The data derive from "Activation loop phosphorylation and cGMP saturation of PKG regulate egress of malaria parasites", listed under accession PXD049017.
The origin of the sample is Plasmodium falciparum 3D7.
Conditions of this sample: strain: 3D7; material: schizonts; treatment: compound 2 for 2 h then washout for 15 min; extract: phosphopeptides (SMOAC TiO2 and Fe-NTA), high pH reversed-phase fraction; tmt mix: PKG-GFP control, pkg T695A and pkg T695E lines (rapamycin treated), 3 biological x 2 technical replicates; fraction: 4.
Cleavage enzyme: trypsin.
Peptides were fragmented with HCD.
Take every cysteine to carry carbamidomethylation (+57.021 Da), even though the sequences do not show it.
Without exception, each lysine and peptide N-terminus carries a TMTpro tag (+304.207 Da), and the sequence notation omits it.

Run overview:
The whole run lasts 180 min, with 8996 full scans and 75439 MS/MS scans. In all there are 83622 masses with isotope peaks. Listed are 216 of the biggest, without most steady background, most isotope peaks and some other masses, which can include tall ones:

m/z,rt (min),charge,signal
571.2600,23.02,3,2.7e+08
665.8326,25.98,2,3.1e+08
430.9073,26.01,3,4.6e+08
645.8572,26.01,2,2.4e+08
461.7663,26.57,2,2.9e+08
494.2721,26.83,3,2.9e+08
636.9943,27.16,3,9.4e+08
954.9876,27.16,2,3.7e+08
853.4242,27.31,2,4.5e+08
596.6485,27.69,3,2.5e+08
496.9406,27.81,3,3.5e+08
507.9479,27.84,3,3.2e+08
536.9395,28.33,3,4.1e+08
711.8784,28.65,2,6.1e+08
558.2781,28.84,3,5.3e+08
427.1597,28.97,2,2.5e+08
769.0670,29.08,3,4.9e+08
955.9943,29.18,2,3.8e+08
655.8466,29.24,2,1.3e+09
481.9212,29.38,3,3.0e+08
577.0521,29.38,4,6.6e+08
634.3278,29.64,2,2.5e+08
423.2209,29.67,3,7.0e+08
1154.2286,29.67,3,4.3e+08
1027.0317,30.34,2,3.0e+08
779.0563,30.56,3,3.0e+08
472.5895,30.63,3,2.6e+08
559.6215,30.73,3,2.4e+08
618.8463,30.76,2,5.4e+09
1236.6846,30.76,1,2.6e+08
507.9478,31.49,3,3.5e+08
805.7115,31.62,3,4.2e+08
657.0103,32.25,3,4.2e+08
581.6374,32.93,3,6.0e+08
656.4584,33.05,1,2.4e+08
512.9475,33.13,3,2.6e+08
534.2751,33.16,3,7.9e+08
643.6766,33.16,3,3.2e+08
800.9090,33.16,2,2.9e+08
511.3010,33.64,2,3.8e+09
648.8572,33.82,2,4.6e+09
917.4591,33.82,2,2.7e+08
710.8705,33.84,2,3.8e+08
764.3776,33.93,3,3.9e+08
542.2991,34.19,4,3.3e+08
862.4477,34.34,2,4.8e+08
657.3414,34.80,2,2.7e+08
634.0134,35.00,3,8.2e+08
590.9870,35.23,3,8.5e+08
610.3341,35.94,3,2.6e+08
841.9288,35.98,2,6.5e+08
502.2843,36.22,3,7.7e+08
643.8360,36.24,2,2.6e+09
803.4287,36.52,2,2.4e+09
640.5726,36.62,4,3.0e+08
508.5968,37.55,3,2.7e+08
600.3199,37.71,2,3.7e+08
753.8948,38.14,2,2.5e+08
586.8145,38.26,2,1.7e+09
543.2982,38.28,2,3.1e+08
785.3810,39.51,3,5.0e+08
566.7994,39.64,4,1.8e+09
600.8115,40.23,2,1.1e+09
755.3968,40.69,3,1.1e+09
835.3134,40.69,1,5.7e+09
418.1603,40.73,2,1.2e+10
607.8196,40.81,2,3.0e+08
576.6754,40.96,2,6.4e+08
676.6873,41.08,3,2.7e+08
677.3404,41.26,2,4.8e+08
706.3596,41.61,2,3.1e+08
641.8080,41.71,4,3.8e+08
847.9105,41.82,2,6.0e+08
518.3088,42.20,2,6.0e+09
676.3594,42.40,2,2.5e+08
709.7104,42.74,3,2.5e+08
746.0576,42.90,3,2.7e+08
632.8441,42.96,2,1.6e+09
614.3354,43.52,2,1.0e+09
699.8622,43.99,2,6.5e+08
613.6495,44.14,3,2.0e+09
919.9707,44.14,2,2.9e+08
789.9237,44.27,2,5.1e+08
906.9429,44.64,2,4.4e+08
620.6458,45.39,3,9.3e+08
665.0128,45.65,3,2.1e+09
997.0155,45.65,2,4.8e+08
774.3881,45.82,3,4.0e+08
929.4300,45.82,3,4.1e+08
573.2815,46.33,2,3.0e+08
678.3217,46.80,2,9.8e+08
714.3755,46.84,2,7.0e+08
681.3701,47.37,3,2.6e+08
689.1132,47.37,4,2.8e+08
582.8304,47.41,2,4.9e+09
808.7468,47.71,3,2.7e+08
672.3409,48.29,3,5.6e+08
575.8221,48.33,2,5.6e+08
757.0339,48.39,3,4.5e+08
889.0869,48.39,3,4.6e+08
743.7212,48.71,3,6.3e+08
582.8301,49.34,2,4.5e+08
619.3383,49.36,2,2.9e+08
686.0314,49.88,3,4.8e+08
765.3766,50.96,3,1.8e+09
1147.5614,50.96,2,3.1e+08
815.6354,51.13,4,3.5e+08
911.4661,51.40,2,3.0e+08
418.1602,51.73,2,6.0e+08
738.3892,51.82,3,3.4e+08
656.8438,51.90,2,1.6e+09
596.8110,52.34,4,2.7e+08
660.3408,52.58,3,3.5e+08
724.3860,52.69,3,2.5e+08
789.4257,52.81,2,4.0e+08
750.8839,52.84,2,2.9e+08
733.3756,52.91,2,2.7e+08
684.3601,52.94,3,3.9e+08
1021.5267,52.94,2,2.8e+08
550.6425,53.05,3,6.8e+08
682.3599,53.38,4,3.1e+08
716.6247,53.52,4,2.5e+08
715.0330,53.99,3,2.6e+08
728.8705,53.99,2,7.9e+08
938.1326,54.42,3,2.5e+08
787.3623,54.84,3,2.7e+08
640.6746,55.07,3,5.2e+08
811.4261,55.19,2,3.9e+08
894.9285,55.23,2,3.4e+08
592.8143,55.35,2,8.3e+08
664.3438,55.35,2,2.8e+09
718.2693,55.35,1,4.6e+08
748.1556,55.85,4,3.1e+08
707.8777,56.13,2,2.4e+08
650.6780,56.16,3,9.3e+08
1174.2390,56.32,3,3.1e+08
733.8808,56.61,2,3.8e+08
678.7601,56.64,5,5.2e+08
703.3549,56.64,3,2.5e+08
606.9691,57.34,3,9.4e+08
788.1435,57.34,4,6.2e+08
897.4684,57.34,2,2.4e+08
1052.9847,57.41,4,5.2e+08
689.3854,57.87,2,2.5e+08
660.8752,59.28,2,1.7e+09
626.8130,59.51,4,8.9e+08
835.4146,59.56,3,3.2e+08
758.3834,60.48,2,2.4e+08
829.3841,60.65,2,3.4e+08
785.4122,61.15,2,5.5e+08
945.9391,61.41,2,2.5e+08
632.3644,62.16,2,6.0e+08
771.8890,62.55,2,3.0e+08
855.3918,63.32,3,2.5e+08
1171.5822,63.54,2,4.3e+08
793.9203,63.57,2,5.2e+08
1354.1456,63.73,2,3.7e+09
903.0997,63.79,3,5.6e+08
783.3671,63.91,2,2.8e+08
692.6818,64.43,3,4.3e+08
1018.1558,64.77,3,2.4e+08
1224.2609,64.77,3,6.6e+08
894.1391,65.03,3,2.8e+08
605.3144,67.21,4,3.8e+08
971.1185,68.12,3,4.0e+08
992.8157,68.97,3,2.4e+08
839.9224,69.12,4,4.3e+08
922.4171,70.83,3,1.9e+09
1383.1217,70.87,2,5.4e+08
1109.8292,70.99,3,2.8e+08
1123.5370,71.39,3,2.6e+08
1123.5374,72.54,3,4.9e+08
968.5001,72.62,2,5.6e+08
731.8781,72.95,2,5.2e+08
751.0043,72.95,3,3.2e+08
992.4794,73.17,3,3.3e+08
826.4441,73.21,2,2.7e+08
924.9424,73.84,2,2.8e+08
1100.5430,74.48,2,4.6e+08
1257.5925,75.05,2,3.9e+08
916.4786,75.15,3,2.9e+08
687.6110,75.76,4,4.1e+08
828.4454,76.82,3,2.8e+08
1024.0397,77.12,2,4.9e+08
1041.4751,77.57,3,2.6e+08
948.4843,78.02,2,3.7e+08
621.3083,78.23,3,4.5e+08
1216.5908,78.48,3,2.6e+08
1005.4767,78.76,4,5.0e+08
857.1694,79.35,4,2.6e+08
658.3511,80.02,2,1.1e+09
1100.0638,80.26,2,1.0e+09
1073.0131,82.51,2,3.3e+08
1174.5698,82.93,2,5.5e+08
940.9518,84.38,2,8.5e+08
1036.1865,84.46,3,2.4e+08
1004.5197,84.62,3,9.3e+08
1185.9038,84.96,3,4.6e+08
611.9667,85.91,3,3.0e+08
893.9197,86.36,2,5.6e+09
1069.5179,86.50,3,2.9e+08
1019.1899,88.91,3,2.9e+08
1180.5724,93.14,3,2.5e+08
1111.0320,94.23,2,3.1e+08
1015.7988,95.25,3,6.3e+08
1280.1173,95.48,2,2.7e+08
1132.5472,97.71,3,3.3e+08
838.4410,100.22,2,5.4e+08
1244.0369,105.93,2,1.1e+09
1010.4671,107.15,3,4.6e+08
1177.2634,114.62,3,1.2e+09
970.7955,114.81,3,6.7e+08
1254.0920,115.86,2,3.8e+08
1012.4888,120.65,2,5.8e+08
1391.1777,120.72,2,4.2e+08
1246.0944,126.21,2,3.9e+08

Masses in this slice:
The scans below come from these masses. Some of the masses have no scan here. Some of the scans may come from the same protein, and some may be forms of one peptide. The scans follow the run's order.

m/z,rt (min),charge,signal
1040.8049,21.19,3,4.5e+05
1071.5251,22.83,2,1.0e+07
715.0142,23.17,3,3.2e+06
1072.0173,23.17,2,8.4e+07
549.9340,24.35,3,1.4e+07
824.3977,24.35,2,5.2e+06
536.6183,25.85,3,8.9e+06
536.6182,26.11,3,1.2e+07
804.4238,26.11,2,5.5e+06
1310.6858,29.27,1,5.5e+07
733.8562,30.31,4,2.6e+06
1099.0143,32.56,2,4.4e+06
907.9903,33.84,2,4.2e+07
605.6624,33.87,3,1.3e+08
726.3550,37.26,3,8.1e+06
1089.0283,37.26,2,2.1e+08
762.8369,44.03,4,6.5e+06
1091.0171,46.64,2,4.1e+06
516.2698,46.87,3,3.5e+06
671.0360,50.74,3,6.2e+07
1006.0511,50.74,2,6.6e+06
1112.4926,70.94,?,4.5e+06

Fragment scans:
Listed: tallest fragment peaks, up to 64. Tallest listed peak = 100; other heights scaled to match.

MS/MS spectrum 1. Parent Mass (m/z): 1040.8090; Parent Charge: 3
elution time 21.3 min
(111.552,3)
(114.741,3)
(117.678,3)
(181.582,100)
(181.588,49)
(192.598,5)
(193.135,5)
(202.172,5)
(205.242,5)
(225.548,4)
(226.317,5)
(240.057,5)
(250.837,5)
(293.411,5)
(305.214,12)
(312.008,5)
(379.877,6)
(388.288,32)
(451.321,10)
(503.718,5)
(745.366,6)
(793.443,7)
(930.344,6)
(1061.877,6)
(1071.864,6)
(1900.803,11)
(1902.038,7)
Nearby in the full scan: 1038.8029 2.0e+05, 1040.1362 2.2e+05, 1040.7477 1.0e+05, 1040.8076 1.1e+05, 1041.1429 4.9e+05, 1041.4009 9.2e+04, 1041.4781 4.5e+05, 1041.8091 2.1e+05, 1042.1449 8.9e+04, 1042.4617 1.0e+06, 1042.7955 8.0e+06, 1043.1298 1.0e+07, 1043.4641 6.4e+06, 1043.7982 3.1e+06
What each peak is: none made
Best match: no confident match

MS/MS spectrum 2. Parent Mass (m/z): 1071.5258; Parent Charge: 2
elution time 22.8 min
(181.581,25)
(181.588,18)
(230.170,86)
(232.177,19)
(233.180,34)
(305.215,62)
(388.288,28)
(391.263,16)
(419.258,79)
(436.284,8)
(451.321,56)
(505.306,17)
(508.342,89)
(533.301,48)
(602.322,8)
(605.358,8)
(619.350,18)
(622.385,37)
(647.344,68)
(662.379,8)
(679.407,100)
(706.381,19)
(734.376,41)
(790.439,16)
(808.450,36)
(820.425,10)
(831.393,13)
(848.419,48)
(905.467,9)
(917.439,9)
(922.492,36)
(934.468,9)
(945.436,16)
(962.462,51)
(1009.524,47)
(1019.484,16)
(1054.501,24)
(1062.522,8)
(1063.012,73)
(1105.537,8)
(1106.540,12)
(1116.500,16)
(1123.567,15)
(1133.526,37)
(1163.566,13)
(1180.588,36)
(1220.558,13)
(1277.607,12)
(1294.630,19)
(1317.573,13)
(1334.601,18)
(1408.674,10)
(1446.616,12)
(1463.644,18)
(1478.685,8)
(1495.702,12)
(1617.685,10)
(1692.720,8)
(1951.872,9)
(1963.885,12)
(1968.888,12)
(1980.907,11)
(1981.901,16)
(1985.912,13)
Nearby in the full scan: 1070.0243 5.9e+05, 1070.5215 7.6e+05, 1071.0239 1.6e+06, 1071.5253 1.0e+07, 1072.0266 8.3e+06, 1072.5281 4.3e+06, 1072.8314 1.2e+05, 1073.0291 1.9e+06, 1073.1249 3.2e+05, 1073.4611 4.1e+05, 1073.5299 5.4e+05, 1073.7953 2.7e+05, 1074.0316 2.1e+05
What each peak is: 451.321 y1 +K | 508.342 y2 +G | 622.385 y3 +N | 679.407 y4 +G | 808.450 y5 +E | 922.492 y6 +N | 1009.524 y7 +S | 1123.567 y8 +N | 1180.588 y9 +G | 1294.630 y10 +N | 1408.674 y11 +N | 1495.702 y12 +S | 419.258 b1 +N | 533.301 b2 +N | 647.344 b3 +N | 734.376 b4 +S | 848.419 b5 +N | 962.462 b6 +N | 1019.484 b7 +G | 1133.526 b8 +N | 1220.558 b9 +S | 1334.601 b10 +N | 1463.644 b11 +E | 605.358 y3-NH3 | 662.379 y4-NH3 | 790.439 y5-H2O | 905.467 y6-NH3 | 1106.540 y8-NH3 | 1163.566 y9-NH3 | 1277.607 y10-NH3 | 1478.685 y12-NH3 | 831.393 b5-NH3 | 945.436 b6-NH3 | 1116.500 b8-NH3 | 1317.573 b10-NH3 | 1446.616 b11-NH3 | 1617.685 b13-NH3 | 391.263 a1 | 505.306 a2 | 619.350 a3 | 706.381 a4 | 820.425 a5 | 934.468 a6 | 1105.537 a8 | 1062.522 precursor-H2O++ | 1063.012 precursor-NH3++ | 305.215 intact tag
Best match: NNNSNNGNSNEGNGK
Certainty: 0.99
Source protein: Sodium-dependent phosphate transporter (PiT, Q7YUD6)

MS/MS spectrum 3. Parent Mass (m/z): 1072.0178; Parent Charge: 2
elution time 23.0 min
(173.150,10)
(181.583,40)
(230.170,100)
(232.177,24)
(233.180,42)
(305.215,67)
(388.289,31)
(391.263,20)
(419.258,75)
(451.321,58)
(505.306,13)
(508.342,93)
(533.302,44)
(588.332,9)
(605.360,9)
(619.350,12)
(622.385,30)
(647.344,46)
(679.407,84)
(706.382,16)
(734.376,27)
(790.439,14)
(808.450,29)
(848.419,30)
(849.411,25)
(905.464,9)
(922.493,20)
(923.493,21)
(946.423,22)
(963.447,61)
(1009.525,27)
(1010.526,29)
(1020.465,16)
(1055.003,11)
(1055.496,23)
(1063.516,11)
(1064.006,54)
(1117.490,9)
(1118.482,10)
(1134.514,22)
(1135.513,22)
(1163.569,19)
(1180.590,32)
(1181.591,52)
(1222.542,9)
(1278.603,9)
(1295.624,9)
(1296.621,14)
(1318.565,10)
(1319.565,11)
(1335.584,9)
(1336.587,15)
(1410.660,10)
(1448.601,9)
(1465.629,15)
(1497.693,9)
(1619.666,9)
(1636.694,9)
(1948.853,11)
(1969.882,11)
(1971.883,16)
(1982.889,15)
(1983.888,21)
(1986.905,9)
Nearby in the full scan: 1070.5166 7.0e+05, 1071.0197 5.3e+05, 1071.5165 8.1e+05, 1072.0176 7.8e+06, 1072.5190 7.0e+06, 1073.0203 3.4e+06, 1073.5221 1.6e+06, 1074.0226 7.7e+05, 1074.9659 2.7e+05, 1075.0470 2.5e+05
Relative to scan 2, the neutral mass is about 0.98 Da heavier. The peaks in common include that scan's y1, y2, y3, y4, y5, y6, y7 and y9. Moved by the same mass: scan 2's b6 to 963.447, b7 to 1020.465, b8 to 1134.514, b10 to 1335.584, y10 to 1295.624.
What each peak is: 451.321 y1 +K | 508.342 y2 +G | 622.385 y3 +N | 679.407 y4 +G | 808.450 y5 +E | 922.493 y6 +N | 1009.525 y7 +S | 1180.590 y9 +GN | 1295.624 y10 +N[+0.9840] | 419.258 b1 +N | 533.302 b2 +N | 647.344 b3 +N | 734.376 b4 +S | 848.419 b5 +N | 963.447 b6 +N[+0.9840] | 1020.465 b7 +G | 1134.514 b8 +N | 1335.584 b10 +SN | 605.360 y3-NH3 | 790.439 y5-H2O | 905.464 y6-NH3 | 1163.569 y9-NH3 | 946.423 b6-NH3 | 1117.490 b8-NH3 | 1318.565 b10-NH3 | 391.263 a1 | 505.306 a2 | 619.350 a3 | 706.382 a4 | 305.215 intact tag | 923.493 y6 iso1 | 1010.526 y7 iso1 | 1135.513 b8 iso1 | 1296.621 y10 iso1 | 1319.565 b10-NH3 iso1
Best match: NNNSNN[+0.9840]GNSNEGNGK
Certainty: 0.99
Source protein: Sodium-dependent phosphate transporter (PiT, Q7YUD6)

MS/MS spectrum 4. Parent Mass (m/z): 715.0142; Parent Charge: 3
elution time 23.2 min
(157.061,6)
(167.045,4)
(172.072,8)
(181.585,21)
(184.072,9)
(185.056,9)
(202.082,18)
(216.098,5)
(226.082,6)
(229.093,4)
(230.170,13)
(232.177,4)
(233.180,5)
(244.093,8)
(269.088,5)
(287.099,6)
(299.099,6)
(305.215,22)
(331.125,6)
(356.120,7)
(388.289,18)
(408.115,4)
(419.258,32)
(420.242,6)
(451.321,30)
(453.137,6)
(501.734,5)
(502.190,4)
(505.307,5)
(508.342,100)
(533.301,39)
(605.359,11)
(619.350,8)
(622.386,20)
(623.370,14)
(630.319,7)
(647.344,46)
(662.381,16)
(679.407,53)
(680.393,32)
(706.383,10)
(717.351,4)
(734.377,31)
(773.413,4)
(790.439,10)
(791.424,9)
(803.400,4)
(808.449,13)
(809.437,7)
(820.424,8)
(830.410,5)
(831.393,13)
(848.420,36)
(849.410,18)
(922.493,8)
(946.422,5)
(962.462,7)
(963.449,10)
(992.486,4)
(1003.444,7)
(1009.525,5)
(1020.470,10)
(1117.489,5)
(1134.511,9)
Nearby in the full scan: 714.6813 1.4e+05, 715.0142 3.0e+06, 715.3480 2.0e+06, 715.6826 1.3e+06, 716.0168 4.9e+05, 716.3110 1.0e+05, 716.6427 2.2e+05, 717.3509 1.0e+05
Same neutral mass as scan 3, in a different charge state and at about the same time. The peaks in common include that scan's b8, y1, y2, y3, y4, y5, y6 and y7.
What each peak is: 451.321 y1 +K | 508.342 y2 +G | 622.386 y3 +N | 679.407 y4 +G | 808.449 y5 +E | 922.493 y6 +N | 1009.525 y7 +S | 419.258 b1 +N | 533.301 b2 +N | 647.344 b3 +N | 734.377 b4 +S | 848.420 b5 +N | 963.449 b6 +N[+0.9840] | 1020.470 b7 +G | 1134.511 b8 +N | 605.359 y3-NH3 | 662.381 y4-NH3 | 790.439 y5-H2O | 791.424 y5-NH3 | 630.319 b3-NH3 | 717.351 b4-NH3 | 830.410 b5-H2O | 831.393 b5-NH3 | 946.422 b6-NH3 | 1003.444 b7-NH3 | 1117.489 b8-NH3 | 505.307 a2 | 619.350 a3 | 706.383 a4 | 820.424 a5 | 172.072 int. GN | 184.072 int. NS-H2O | 202.082 int. NS | 216.098 int. NE-CO | 226.082 int. NE-H2O | 229.093 int. NN | 244.093 int. NE | 287.099 int. NN[+0.9840]G | 331.125 int. SNE | 305.215 intact tag
Best match: NNNSNN[+0.9840]GNSNEGNGK
Certainty: 0.85
Source protein: Sodium-dependent phosphate transporter (PiT, Q7YUD6)

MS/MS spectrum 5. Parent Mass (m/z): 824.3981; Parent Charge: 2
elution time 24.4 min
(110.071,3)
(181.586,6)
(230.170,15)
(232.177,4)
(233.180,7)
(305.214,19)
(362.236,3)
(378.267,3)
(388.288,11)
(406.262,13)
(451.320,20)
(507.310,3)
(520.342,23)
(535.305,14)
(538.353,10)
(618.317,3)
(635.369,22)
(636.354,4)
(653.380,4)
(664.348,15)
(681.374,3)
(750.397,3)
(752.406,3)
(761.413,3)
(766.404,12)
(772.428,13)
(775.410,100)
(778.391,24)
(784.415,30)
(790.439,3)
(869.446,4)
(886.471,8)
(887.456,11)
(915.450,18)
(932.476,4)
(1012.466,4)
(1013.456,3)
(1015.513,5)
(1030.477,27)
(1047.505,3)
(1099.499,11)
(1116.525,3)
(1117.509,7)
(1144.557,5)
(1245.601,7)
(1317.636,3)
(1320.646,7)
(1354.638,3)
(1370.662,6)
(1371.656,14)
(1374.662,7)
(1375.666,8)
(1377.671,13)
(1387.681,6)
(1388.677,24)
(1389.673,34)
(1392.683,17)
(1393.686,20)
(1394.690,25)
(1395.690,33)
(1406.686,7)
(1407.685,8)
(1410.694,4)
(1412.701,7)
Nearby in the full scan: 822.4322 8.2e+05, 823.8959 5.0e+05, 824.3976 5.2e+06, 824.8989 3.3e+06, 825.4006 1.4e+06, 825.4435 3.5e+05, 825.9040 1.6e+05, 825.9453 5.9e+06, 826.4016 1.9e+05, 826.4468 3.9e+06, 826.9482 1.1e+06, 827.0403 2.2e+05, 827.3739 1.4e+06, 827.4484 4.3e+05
What each peak is: 451.320 y1 +K | 618.317 y2 +S[+79.9663] | 406.262 b1 +T | 535.305 b2 +E | 664.348 b3 +E | 778.391 b4 +N | 915.450 b5 +H | 1030.477 b6 +D | 520.342 y2-H3PO4 | 635.369 y3-H3PO4 | 772.428 y4-H3PO4 | 886.471 y5-H3PO4 | 1015.513 y6-H3PO4 | 1144.557 y7-H3PO4 | 1012.466 b6-H2O | 1013.456 b6-NH3 | 1099.499 b7-H3PO4 | 378.267 a1 | 507.310 a2 | 636.354 a3 | 750.397 a4 | 887.456 a5 | 775.410 precursor-H3PO4++ | 110.071 Imm-H | 305.214 intact tag
Best match: TEENHDS[+79.9663]K
Certainty: 0.99
Source protein: Serine/arginine-rich splicing factor 4 (PF3D7_1022400, Q8IJI0)

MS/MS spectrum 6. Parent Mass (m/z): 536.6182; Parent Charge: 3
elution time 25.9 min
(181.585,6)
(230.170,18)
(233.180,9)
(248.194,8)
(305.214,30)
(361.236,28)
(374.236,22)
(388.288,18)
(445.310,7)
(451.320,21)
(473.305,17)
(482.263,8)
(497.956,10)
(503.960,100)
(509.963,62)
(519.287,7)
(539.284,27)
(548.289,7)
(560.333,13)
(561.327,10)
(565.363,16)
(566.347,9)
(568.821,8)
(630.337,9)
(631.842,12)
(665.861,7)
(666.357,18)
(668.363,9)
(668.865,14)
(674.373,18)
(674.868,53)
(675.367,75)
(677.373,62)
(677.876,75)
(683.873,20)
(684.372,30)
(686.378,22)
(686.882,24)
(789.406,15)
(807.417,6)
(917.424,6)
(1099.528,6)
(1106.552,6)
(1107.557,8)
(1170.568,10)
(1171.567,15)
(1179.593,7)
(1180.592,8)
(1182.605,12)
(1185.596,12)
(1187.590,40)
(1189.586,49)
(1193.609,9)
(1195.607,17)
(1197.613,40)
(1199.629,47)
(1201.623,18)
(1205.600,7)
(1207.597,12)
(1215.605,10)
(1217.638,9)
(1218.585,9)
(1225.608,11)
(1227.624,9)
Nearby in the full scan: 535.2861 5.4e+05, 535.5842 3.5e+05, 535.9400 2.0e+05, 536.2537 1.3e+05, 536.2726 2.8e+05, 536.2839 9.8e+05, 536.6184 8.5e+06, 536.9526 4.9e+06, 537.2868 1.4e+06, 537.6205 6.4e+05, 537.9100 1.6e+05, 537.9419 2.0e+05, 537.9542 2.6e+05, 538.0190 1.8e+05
What each peak is: 451.320 y1 +K | 565.363 y2 +N | 361.236 y3++ +R | 519.287 y6++ +SND | 568.821 y7++ +V | 473.305 b2-H3PO4 | 560.333 b3-H3PO4 | 674.373 b4-H3PO4 | 789.406 b5-H3PO4 | 503.960 precursor-H3PO4+++ | 305.214 intact tag
Best match: S[+79.9663]VSNDRNK
Certainty: 0.99
Source protein: Serine/arginine-rich splicing factor 4 (PF3D7_1022400, Q8IJI0)

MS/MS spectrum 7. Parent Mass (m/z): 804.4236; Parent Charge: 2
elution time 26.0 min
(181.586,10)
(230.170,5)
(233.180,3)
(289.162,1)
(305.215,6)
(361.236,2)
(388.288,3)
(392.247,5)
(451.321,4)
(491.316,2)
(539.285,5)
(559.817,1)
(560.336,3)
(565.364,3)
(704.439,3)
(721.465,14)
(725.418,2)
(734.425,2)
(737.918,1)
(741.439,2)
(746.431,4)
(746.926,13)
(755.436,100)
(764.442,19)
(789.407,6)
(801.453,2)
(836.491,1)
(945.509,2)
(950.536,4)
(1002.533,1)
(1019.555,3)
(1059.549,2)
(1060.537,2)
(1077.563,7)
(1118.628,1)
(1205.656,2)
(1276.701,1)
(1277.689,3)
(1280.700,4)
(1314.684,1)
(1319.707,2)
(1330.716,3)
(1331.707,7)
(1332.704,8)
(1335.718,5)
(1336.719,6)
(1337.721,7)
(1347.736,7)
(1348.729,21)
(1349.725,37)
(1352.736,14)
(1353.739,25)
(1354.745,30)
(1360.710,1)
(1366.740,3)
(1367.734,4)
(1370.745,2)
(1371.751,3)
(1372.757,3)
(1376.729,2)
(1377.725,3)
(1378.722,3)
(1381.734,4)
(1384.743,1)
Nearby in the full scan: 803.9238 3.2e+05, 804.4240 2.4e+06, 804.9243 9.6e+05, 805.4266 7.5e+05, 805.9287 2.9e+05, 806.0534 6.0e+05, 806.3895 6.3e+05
What each peak is: 451.321 y1 +K | 565.364 y2 +N | 721.465 y3 +R | 836.491 y4 +D | 950.536 y5 +N | 392.247 b1 +S | 491.316 b2 +V | 704.439 y3-NH3 | 1019.555 y6-H3PO4 | 1118.628 y7-H3PO4 | 559.817 y7-H3PO4++ | 560.336 b3-H3PO4 | 789.407 b5-H3PO4 | 945.509 b6-H3PO4 | 1059.549 b7-H3PO4 | 755.436 precursor-H3PO4++ | 305.215 intact tag
Best match: SVS[+79.9663]NDRNK
Certainty: 0.99
Source protein: Serine/arginine-rich splicing factor 4 (PF3D7_1022400, Q8IJI0)

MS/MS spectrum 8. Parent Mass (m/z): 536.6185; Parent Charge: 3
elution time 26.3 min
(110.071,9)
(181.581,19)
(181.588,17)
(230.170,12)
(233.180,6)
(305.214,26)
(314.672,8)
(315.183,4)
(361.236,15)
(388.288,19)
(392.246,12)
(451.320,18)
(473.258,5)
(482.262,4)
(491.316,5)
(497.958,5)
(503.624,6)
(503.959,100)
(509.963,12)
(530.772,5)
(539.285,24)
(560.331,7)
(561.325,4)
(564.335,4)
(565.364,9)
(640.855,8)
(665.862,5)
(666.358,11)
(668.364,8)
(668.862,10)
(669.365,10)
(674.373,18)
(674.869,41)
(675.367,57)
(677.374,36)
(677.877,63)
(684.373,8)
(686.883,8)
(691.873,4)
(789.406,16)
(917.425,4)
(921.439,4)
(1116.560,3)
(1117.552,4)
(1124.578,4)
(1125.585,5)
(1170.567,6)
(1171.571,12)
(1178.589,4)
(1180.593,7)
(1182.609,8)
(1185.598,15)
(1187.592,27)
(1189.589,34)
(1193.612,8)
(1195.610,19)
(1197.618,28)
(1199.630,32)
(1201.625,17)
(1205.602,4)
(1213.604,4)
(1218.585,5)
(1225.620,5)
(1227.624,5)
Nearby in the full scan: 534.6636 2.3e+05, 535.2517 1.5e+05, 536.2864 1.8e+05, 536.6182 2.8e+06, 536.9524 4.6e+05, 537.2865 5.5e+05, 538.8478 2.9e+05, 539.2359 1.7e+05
The same precursor as scan 6 and at about the same time. A modification may sit on another residue here, which would move the fragments between the two sites. Shared peaks include scan 6's y1, y2 and y3++.
What each peak is: 451.320 y1 +K | 565.364 y2 +N | 361.236 y3++ +R | 392.246 b1 +S | 491.316 b2 +V | 560.331 b3-H3PO4 | 789.406 b5-H3PO4 | 473.258 b6-H3PO4++ | 503.959 precursor-H3PO4+++ | 305.214 intact tag
Best match: SVS[+79.9663]NDRNK
Certainty: 0.99
Source protein: Serine/arginine-rich splicing factor 4 (PF3D7_1022400, Q8IJI0)

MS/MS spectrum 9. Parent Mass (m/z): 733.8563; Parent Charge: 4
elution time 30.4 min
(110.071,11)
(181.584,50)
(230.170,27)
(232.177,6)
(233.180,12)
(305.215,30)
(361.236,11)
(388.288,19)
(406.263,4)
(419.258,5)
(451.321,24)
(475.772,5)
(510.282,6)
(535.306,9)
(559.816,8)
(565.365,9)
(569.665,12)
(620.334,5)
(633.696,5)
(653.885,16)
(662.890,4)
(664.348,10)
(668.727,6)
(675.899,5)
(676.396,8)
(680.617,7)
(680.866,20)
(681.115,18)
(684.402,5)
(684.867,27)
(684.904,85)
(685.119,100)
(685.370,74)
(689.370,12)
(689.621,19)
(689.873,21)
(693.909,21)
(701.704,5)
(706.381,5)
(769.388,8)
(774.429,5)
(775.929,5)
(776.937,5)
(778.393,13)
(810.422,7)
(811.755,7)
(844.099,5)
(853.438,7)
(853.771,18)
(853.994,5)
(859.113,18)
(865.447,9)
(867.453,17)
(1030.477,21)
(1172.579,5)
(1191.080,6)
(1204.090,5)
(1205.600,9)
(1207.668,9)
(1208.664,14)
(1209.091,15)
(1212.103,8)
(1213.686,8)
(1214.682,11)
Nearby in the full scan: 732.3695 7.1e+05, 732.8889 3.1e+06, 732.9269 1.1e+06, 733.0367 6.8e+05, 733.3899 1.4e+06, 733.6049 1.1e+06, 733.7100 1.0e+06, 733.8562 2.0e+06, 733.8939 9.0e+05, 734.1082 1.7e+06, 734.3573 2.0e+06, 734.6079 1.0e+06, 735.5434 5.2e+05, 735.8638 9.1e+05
Against scan 5, the neutral mass is about 1284.61 Da heavier. Shared peaks include that scan's b1, b2, b3, b4, b6 and y1.
What each peak is: 451.321 y1 +K | 565.365 y2 +N | 361.236 y3++ +R | 475.772 y5++ +ND | 406.263 b1 +T | 535.306 b2 +E | 664.348 b3 +E | 778.393 b4 +N | 1030.477 b6 +HD | 510.282 y6-H3PO4++ | 559.816 y7-H3PO4++ | 110.071 Imm-H | 305.215 intact tag
Best match: TEENHDSKS[+79.9663]VS[+79.9663]NDRNK
Certainty: 0.50
Lower-ranked matches: TEENHDS[+79.9663]KSVS[+79.9663]NDRNK, probability 0.35
Positional isomers that this scan does not fully resolve.
Source protein: Serine/arginine-rich splicing factor 4 (PF3D7_1022400, Q8IJI0)

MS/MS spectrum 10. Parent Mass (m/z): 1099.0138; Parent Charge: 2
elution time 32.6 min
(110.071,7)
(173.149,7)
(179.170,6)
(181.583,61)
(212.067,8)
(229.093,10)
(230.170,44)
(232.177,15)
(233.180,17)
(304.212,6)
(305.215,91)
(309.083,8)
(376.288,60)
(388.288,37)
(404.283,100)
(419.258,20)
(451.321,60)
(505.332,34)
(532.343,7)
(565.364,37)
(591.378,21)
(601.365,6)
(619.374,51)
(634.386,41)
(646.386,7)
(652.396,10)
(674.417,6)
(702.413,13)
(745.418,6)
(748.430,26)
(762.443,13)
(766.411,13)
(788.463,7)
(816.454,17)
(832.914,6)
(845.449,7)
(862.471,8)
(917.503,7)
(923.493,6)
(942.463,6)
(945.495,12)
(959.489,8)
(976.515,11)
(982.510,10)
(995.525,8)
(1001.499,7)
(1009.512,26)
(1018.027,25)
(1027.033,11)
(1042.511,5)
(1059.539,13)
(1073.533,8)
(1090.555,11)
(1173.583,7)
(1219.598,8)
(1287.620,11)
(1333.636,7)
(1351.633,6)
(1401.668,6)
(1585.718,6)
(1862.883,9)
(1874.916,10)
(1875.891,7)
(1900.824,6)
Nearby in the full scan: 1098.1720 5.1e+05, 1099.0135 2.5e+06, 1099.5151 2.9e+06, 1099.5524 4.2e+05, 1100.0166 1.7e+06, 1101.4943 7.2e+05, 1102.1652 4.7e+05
What each peak is: 451.321 y1 +K | 565.364 y2 +N | 404.283 b1 +V | 505.332 b2 +T | 619.374 b3 +N | 766.411 b4 +M[+15.9949] | 1351.633 b9 | 634.386 y3-H3PO4 | 748.430 y4-H3PO4 | 862.471 y5-H3PO4 | 976.515 y6-H3PO4 | 1090.555 y7-H3PO4 | 1219.598 y8-H3PO4 | 601.365 b3-H2O | 702.413 b4-CH4SO | 816.454 b5-CH4SO | 945.495 b6-CH4SO | 1059.539 b7-CH4SO | 1173.583 b8-CH4SO | 1287.620 b9-CH4SO | 1401.668 b10-CH4SO | 376.288 a1 | 591.378 a3 | 229.093 int. NN | 305.215 intact tag
Best match: VTNM[+15.9949]NENNNNS[+79.9663]NK
Certainty: 0.99
Source protein: Sodium-dependent phosphate transporter (PiT, Q7YUD6)

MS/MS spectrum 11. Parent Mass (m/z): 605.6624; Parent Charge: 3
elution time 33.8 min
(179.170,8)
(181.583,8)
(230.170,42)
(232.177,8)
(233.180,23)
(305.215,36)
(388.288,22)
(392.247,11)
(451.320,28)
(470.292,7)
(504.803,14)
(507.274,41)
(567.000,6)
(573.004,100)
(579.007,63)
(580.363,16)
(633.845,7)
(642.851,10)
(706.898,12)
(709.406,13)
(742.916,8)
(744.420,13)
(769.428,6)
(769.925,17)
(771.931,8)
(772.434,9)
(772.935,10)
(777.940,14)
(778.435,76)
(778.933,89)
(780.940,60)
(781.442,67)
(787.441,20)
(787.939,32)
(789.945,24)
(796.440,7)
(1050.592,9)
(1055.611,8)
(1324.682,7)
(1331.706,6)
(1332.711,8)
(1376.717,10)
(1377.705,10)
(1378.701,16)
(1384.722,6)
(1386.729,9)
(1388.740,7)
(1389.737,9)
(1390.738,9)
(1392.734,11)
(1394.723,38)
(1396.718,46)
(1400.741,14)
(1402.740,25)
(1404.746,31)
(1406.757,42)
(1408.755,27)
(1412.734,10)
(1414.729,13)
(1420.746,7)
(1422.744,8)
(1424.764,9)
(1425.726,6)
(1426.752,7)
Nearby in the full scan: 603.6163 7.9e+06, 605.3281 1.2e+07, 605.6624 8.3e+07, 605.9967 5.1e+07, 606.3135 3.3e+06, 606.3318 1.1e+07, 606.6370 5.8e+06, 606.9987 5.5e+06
What each peak is: 451.320 y1 +K | 580.363 y2 +E | 709.406 y3 +E | 392.247 b1 +S | 507.274 b2 +D | 470.292 b3++ +K | 778.435 y4-H3PO4 | 504.803 b4-H3PO4++ | 633.845 b6-H3PO4++ | 573.004 precursor-H3PO4+++ | 305.215 intact tag
Best match: SDKS[+79.9663]EEK
Certainty: 0.99
Source protein: Serine/arginine-rich splicing factor 4 (PF3D7_1022400, Q8IJI0)

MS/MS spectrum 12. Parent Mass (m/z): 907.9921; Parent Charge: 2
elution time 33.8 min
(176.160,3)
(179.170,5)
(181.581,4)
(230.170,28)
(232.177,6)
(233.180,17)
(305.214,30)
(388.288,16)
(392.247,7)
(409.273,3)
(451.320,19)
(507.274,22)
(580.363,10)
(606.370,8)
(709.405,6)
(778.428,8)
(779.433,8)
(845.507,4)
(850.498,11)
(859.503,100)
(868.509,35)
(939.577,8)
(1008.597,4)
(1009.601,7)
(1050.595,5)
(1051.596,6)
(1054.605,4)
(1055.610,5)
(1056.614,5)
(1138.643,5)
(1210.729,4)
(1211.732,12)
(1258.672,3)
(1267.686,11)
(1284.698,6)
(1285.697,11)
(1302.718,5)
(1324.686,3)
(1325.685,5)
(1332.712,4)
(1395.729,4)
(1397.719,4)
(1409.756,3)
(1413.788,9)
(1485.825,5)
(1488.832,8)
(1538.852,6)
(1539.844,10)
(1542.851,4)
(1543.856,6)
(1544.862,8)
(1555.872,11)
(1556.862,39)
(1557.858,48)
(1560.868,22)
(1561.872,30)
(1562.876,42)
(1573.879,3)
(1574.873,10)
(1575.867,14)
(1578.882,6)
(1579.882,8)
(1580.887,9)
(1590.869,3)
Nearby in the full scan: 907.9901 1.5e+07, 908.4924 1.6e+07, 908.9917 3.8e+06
Same neutral mass as scan 11, at another charge and at about the same time. Recurring here: that scan's b1, b2, y1, y2 and y3.
What each peak is: 451.320 y1 +K | 580.363 y2 +E | 709.405 y3 +E | 392.247 b1 +S | 507.274 b2 +D | 939.577 b3 +K | 778.428 y4-H3PO4 | 1210.729 y5-H3PO4 | 1008.597 b4-H3PO4 | 305.214 intact tag
Best match: SDKS[+79.9663]EEK
Certainty: 0.90
Source protein: Serine/arginine-rich splicing factor 4 (PF3D7_1022400, Q8IJI0)

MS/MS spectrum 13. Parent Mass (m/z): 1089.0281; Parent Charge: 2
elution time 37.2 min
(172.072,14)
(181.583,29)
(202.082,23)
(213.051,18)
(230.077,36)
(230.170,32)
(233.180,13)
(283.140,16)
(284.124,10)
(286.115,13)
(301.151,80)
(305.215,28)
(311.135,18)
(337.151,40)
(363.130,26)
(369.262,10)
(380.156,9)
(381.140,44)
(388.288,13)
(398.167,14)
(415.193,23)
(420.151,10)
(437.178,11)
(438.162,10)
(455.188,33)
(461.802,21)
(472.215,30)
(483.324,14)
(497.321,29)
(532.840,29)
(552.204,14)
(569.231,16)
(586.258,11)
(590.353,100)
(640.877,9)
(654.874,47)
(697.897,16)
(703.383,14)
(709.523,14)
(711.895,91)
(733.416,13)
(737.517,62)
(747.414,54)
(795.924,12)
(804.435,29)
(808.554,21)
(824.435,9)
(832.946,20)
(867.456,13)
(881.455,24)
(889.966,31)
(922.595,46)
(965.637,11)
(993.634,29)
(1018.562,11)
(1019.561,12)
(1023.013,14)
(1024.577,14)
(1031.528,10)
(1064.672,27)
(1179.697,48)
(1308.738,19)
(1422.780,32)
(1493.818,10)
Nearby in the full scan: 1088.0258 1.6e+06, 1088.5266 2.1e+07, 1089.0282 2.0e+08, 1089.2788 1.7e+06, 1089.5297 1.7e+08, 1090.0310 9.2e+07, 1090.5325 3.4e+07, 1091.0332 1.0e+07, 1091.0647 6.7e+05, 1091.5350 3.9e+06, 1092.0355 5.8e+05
What each peak is: 737.517 b1 +K | 808.554 b2 +A | 922.595 b3 +N | 993.634 b4 +A | 1064.672 b5 +A | 1179.697 b6 +D | 1308.738 b7 +E | 654.874 b7++ | 1422.780 b8 +N | 711.895 b8++ | 1493.818 b9 +A | 747.414 b9++ | 804.435 b10++ +N | 832.946 b11++ +G | 889.966 b12++ +N | 202.082 y2-H3PO4 | 301.151 y3-H3PO4 | 415.193 y4-H3PO4 | 472.215 y5-H3PO4 | 586.258 y6-H3PO4 | 703.383 b8-NH3++ | 795.924 b10-NH3++ | 824.435 b11-NH3++ | 881.455 b12-NH3++ | 709.523 a1 | 965.637 a4 | 172.072 int. NG | 286.115 int. NGN | 305.215 intact tag
Best match: KANAADENANGNVS[+79.9663]N
Certainty: 0.99
Source protein: Serine/arginine-rich splicing factor 4 (PF3D7_1022400, Q8IJI0)

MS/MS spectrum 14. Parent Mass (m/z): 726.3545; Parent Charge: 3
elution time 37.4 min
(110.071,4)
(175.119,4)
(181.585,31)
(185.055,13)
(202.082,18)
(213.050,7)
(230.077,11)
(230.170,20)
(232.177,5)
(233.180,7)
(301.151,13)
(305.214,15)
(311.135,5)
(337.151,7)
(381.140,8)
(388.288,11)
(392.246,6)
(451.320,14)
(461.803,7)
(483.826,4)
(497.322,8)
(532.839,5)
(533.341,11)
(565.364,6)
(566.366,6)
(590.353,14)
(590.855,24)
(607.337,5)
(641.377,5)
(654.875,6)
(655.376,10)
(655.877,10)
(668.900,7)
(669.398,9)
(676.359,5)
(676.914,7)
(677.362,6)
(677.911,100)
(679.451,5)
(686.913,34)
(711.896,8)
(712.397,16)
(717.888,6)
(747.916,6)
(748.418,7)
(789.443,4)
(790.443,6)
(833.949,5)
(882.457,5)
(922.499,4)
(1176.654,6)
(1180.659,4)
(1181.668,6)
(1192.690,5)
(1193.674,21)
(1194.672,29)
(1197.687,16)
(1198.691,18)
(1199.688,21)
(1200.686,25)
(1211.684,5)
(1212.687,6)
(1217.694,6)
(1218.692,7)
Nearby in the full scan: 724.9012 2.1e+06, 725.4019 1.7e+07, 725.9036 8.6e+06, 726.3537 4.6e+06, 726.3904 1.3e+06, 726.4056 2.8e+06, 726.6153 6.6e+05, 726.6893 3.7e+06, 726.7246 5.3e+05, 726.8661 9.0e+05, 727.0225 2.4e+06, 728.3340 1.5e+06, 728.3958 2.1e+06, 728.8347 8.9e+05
What each peak is: 461.803 b3++ +KAN | 497.322 b4++ +A | 532.839 b5++ +A | 590.353 b6++ +D | 654.875 b7++ +E | 711.896 b8++ +N | 202.082 y2-H3PO4 | 301.151 y3-H3PO4 | 305.214 intact tag | 655.376 b7++ iso1 | 655.877 b7++ iso2
Best match: KANAADENANGNVS[+79.9663]N
Certainty: 0.90
Source protein: Serine/arginine-rich splicing factor 4 (PF3D7_1022400, Q8IJI0)

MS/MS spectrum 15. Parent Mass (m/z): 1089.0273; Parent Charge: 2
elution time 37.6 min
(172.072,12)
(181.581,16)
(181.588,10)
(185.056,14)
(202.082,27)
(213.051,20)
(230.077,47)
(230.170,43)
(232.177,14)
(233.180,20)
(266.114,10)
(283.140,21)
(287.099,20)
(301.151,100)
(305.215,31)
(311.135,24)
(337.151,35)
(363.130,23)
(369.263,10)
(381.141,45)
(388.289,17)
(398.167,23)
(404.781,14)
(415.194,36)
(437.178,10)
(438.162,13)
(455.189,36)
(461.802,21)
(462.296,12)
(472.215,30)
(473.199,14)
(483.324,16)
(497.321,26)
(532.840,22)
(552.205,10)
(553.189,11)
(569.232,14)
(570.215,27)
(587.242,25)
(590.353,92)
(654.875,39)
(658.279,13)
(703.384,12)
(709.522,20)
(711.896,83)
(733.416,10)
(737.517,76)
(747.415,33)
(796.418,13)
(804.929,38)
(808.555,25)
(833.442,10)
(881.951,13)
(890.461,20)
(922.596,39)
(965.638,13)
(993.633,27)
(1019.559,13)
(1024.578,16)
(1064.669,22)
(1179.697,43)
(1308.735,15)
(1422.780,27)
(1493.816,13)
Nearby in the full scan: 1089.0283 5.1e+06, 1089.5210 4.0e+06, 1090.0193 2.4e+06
The same precursor as scan 13 and at about the same time. The peaks in common include that scan's b5, b6, b7, b7++, b8, b8++, b9 and b9++.
What each peak is: 737.517 b1 +K | 808.555 b2 +A | 922.596 b3 +N | 993.633 b4 +A | 1064.669 b5 +A | 1179.697 b6 +D | 1308.735 b7 +E | 654.875 b7++ | 1422.780 b8 +N | 711.896 b8++ | 1493.816 b9 +A | 747.415 b9++ | 202.082 y2-H3PO4 | 301.151 y3-H3PO4 | 415.194 y4-H3PO4 | 472.215 y5-H3PO4 | 703.384 b8-NH3++ | 709.522 a1 | 965.638 a4 | 172.072 int. NG | 305.215 intact tag
Best match: KANAADENANGNVS[+79.9663]N
Certainty: 0.99
Source protein: Serine/arginine-rich splicing factor 4 (PF3D7_1022400, Q8IJI0)

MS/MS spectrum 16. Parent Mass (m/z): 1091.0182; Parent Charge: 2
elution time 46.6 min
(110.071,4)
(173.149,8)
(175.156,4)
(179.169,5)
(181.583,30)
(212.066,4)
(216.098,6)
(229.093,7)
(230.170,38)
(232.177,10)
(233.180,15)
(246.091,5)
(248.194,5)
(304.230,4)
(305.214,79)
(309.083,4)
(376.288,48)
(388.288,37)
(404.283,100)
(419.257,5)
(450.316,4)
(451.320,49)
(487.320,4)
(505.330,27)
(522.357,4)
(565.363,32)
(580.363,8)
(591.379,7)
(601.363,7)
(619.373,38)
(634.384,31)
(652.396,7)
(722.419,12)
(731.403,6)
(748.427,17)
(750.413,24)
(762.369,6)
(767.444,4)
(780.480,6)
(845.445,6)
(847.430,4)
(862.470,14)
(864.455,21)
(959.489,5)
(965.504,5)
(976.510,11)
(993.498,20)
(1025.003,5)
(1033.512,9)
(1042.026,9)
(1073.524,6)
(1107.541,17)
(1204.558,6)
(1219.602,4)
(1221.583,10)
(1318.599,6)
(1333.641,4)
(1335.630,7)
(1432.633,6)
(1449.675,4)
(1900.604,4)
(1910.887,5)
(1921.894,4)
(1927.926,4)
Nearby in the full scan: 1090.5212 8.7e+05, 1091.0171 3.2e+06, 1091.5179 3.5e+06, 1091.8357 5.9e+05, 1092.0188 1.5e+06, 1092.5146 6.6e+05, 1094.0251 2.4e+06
Relative to scan 10, this peptide measures about 15.99 Da lighter. Recurring here: that scan's b1, b2, b3, y1 and y2. Moved by the same mass: that scan's b4 to 750.413, b9 to 1335.630.
What each peak is: 451.320 y1 +K | 565.363 y2 +N | 404.283 b1 +V | 505.330 b2 +T | 619.373 b3 +N | 750.413 b4 +M | 864.455 b5 +N | 993.498 b6 +E | 1107.541 b7 +N | 1221.583 b8 +N | 1335.630 b9 +N | 1449.675 b10 +N | 634.384 y3-H3PO4 | 748.427 y4-H3PO4 | 862.470 y5-H3PO4 | 976.510 y6-H3PO4 | 1219.602 y8-H3PO4 | 1333.641 y9-H3PO4 | 487.320 b2-H2O | 601.363 b3-H2O | 847.430 b5-NH3 | 1204.558 b8-NH3 | 1318.599 b9-NH3 | 1432.633 b10-NH3 | 376.288 a1 | 591.379 a3 | 722.419 a4 | 965.504 a6 | 1042.026 precursor-H3PO4++ | 216.098 int. TN | 229.093 int. NN | 246.091 int. NM | 305.214 intact tag
Best match: VTNMNENNNNS[+79.9663]NK
Certainty: 0.99
Source protein: Sodium-dependent phosphate transporter (PiT, Q7YUD6)

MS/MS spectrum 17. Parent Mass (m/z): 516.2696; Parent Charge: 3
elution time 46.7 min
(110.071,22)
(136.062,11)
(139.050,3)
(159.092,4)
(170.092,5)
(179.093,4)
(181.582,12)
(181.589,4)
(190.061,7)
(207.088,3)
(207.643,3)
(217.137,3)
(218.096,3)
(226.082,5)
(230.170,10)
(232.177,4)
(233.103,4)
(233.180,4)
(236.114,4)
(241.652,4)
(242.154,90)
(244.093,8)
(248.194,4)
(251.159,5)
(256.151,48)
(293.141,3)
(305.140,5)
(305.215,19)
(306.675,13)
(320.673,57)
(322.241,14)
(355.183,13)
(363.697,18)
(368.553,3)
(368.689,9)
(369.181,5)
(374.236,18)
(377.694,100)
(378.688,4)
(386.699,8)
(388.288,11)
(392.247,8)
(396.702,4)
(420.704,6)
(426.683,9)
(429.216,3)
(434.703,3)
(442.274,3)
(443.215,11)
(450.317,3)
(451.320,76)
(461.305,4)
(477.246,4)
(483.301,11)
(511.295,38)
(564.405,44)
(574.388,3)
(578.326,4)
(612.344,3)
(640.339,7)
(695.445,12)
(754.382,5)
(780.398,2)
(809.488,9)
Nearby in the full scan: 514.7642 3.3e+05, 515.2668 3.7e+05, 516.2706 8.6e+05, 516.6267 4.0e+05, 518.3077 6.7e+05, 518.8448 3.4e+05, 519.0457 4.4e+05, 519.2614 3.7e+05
What each peak is: 451.320 y1 +K | 564.405 y2 +L | 695.445 y3 +M | 809.488 y4 +N | 305.140 b2++ +S[+79.9663]H | 426.683 b4++ +EN | 511.295 b2-H3PO4 | 256.151 b2-H3PO4++ | 640.339 b3-H3PO4 | 320.673 b3-H3PO4++ | 754.382 b4-H3PO4 | 377.694 b4-H3PO4++ | 443.215 b5-H3PO4++ | 226.082 int. EN-H2O | 244.093 int. EN | 110.071 Imm-H | 305.215 intact tag
Best match: S[+79.9663]HENMLK
Certainty: 0.99
Source protein: Sodium-dependent phosphate transporter (PiT, Q7YUD6)

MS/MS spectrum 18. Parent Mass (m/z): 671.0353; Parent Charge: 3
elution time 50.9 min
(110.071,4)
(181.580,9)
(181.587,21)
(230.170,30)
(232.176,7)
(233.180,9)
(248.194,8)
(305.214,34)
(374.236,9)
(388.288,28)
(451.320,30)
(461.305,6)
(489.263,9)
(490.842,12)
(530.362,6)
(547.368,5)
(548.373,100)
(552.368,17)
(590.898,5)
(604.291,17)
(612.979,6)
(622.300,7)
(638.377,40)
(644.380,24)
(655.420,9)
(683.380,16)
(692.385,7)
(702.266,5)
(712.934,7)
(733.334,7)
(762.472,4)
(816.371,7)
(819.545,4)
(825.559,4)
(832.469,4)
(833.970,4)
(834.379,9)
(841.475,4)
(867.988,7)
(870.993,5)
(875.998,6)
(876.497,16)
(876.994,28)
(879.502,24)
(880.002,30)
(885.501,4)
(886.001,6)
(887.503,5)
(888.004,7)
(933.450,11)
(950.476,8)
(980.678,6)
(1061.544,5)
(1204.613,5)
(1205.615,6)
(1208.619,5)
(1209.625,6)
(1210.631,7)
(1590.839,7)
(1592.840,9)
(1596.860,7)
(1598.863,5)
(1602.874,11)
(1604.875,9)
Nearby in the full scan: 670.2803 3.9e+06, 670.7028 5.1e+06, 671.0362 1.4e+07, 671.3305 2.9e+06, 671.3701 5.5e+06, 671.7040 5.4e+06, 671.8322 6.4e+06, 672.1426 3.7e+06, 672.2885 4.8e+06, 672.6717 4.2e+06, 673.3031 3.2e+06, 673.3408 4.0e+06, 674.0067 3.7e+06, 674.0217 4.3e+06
What each peak is: 451.320 y1 +K | 548.373 y2 +P | 980.678 y3 +K | 490.842 y3++ | 590.898 y5++ +TV | 655.420 y6++ +E | 712.934 y7++ +D | 702.266 b3 +S[+79.9663]DD | 530.362 y2-H2O | 489.263 b2-H3PO4 | 604.291 b3-H3PO4 | 733.334 b4-H3PO4 | 834.379 b5-H3PO4 | 933.450 b6-H3PO4 | 683.380 b7-H3PO4++ | 638.377 precursor-H3PO4+++ | 762.472 int. ETVK | 305.214 intact tag
Best match: S[+79.9663]DDETVKPK
Certainty: 0.99
Source protein: Serine/arginine-rich splicing factor 4 (PF3D7_1022400, Q8IJI0)

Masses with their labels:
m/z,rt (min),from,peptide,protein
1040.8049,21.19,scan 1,unassigned,-
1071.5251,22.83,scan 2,NNNSNNGNSNEGNGK,PiT
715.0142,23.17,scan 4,NNNSNN[+0.9840]GNSNEGNGK,PiT
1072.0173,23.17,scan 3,NNNSNN[+0.9840]GNSNEGNGK,PiT
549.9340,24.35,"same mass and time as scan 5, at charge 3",TEENHDS[+79.9663]K,Serine/arginine-rich splicing factor 4 (Q8IJI0)
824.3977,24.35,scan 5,TEENHDS[+79.9663]K,Serine/arginine-rich splicing factor 4 (Q8IJI0)
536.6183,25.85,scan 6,S[+79.9663]VSNDRNK,Serine/arginine-rich splicing factor 4 (Q8IJI0)
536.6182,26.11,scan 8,SVS[+79.9663]NDRNK,Serine/arginine-rich splicing factor 4 (Q8IJI0)
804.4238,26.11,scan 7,SVS[+79.9663]NDRNK,Serine/arginine-rich splicing factor 4 (Q8IJI0)
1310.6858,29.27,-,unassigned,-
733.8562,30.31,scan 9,TEENHDSKS[+79.9663]VS[+79.9663]NDRNK (site uncertain),Serine/arginine-rich splicing factor 4 (Q8IJI0)
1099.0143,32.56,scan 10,VTNM[+15.9949]NENNNNS[+79.9663]NK,PiT
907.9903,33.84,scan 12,SDKS[+79.9663]EEK,Serine/arginine-rich splicing factor 4 (Q8IJI0)
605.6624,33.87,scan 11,SDKS[+79.9663]EEK,Serine/arginine-rich splicing factor 4 (Q8IJI0)
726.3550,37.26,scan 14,KANAADENANGNVS[+79.9663]N,Serine/arginine-rich splicing factor 4 (Q8IJI0)
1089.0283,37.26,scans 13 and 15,KANAADENANGNVS[+79.9663]N,Serine/arginine-rich splicing factor 4 (Q8IJI0)
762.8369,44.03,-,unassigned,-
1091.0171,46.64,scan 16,VTNMNENNNNS[+79.9663]NK,PiT
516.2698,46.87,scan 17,S[+79.9663]HENMLK,PiT
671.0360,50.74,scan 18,S[+79.9663]DDETVKPK,Serine/arginine-rich splicing factor 4 (Q8IJI0)
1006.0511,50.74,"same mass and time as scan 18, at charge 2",S[+79.9663]DDETVKPK,Serine/arginine-rich splicing factor 4 (Q8IJI0)
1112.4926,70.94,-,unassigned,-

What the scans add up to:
- Scans 2, 3, 4, 10, 16 and 17: 3 peptides of Sodium-dependent phosphate transporter (PiT, Q7YUD6). These scans cover residues 379-385, 391-403 and 422-436 of its 669 residues.
- Scans 5, 6, 7, 8, 9, 11, 12, 13, 14, 15 and 18: 6 peptides of Serine/arginine-rich splicing factor 4 (PF3D7_1022400, Q8IJI0). These scans cover residues 438-446, 471-493 and 524-538 of its 538 residues.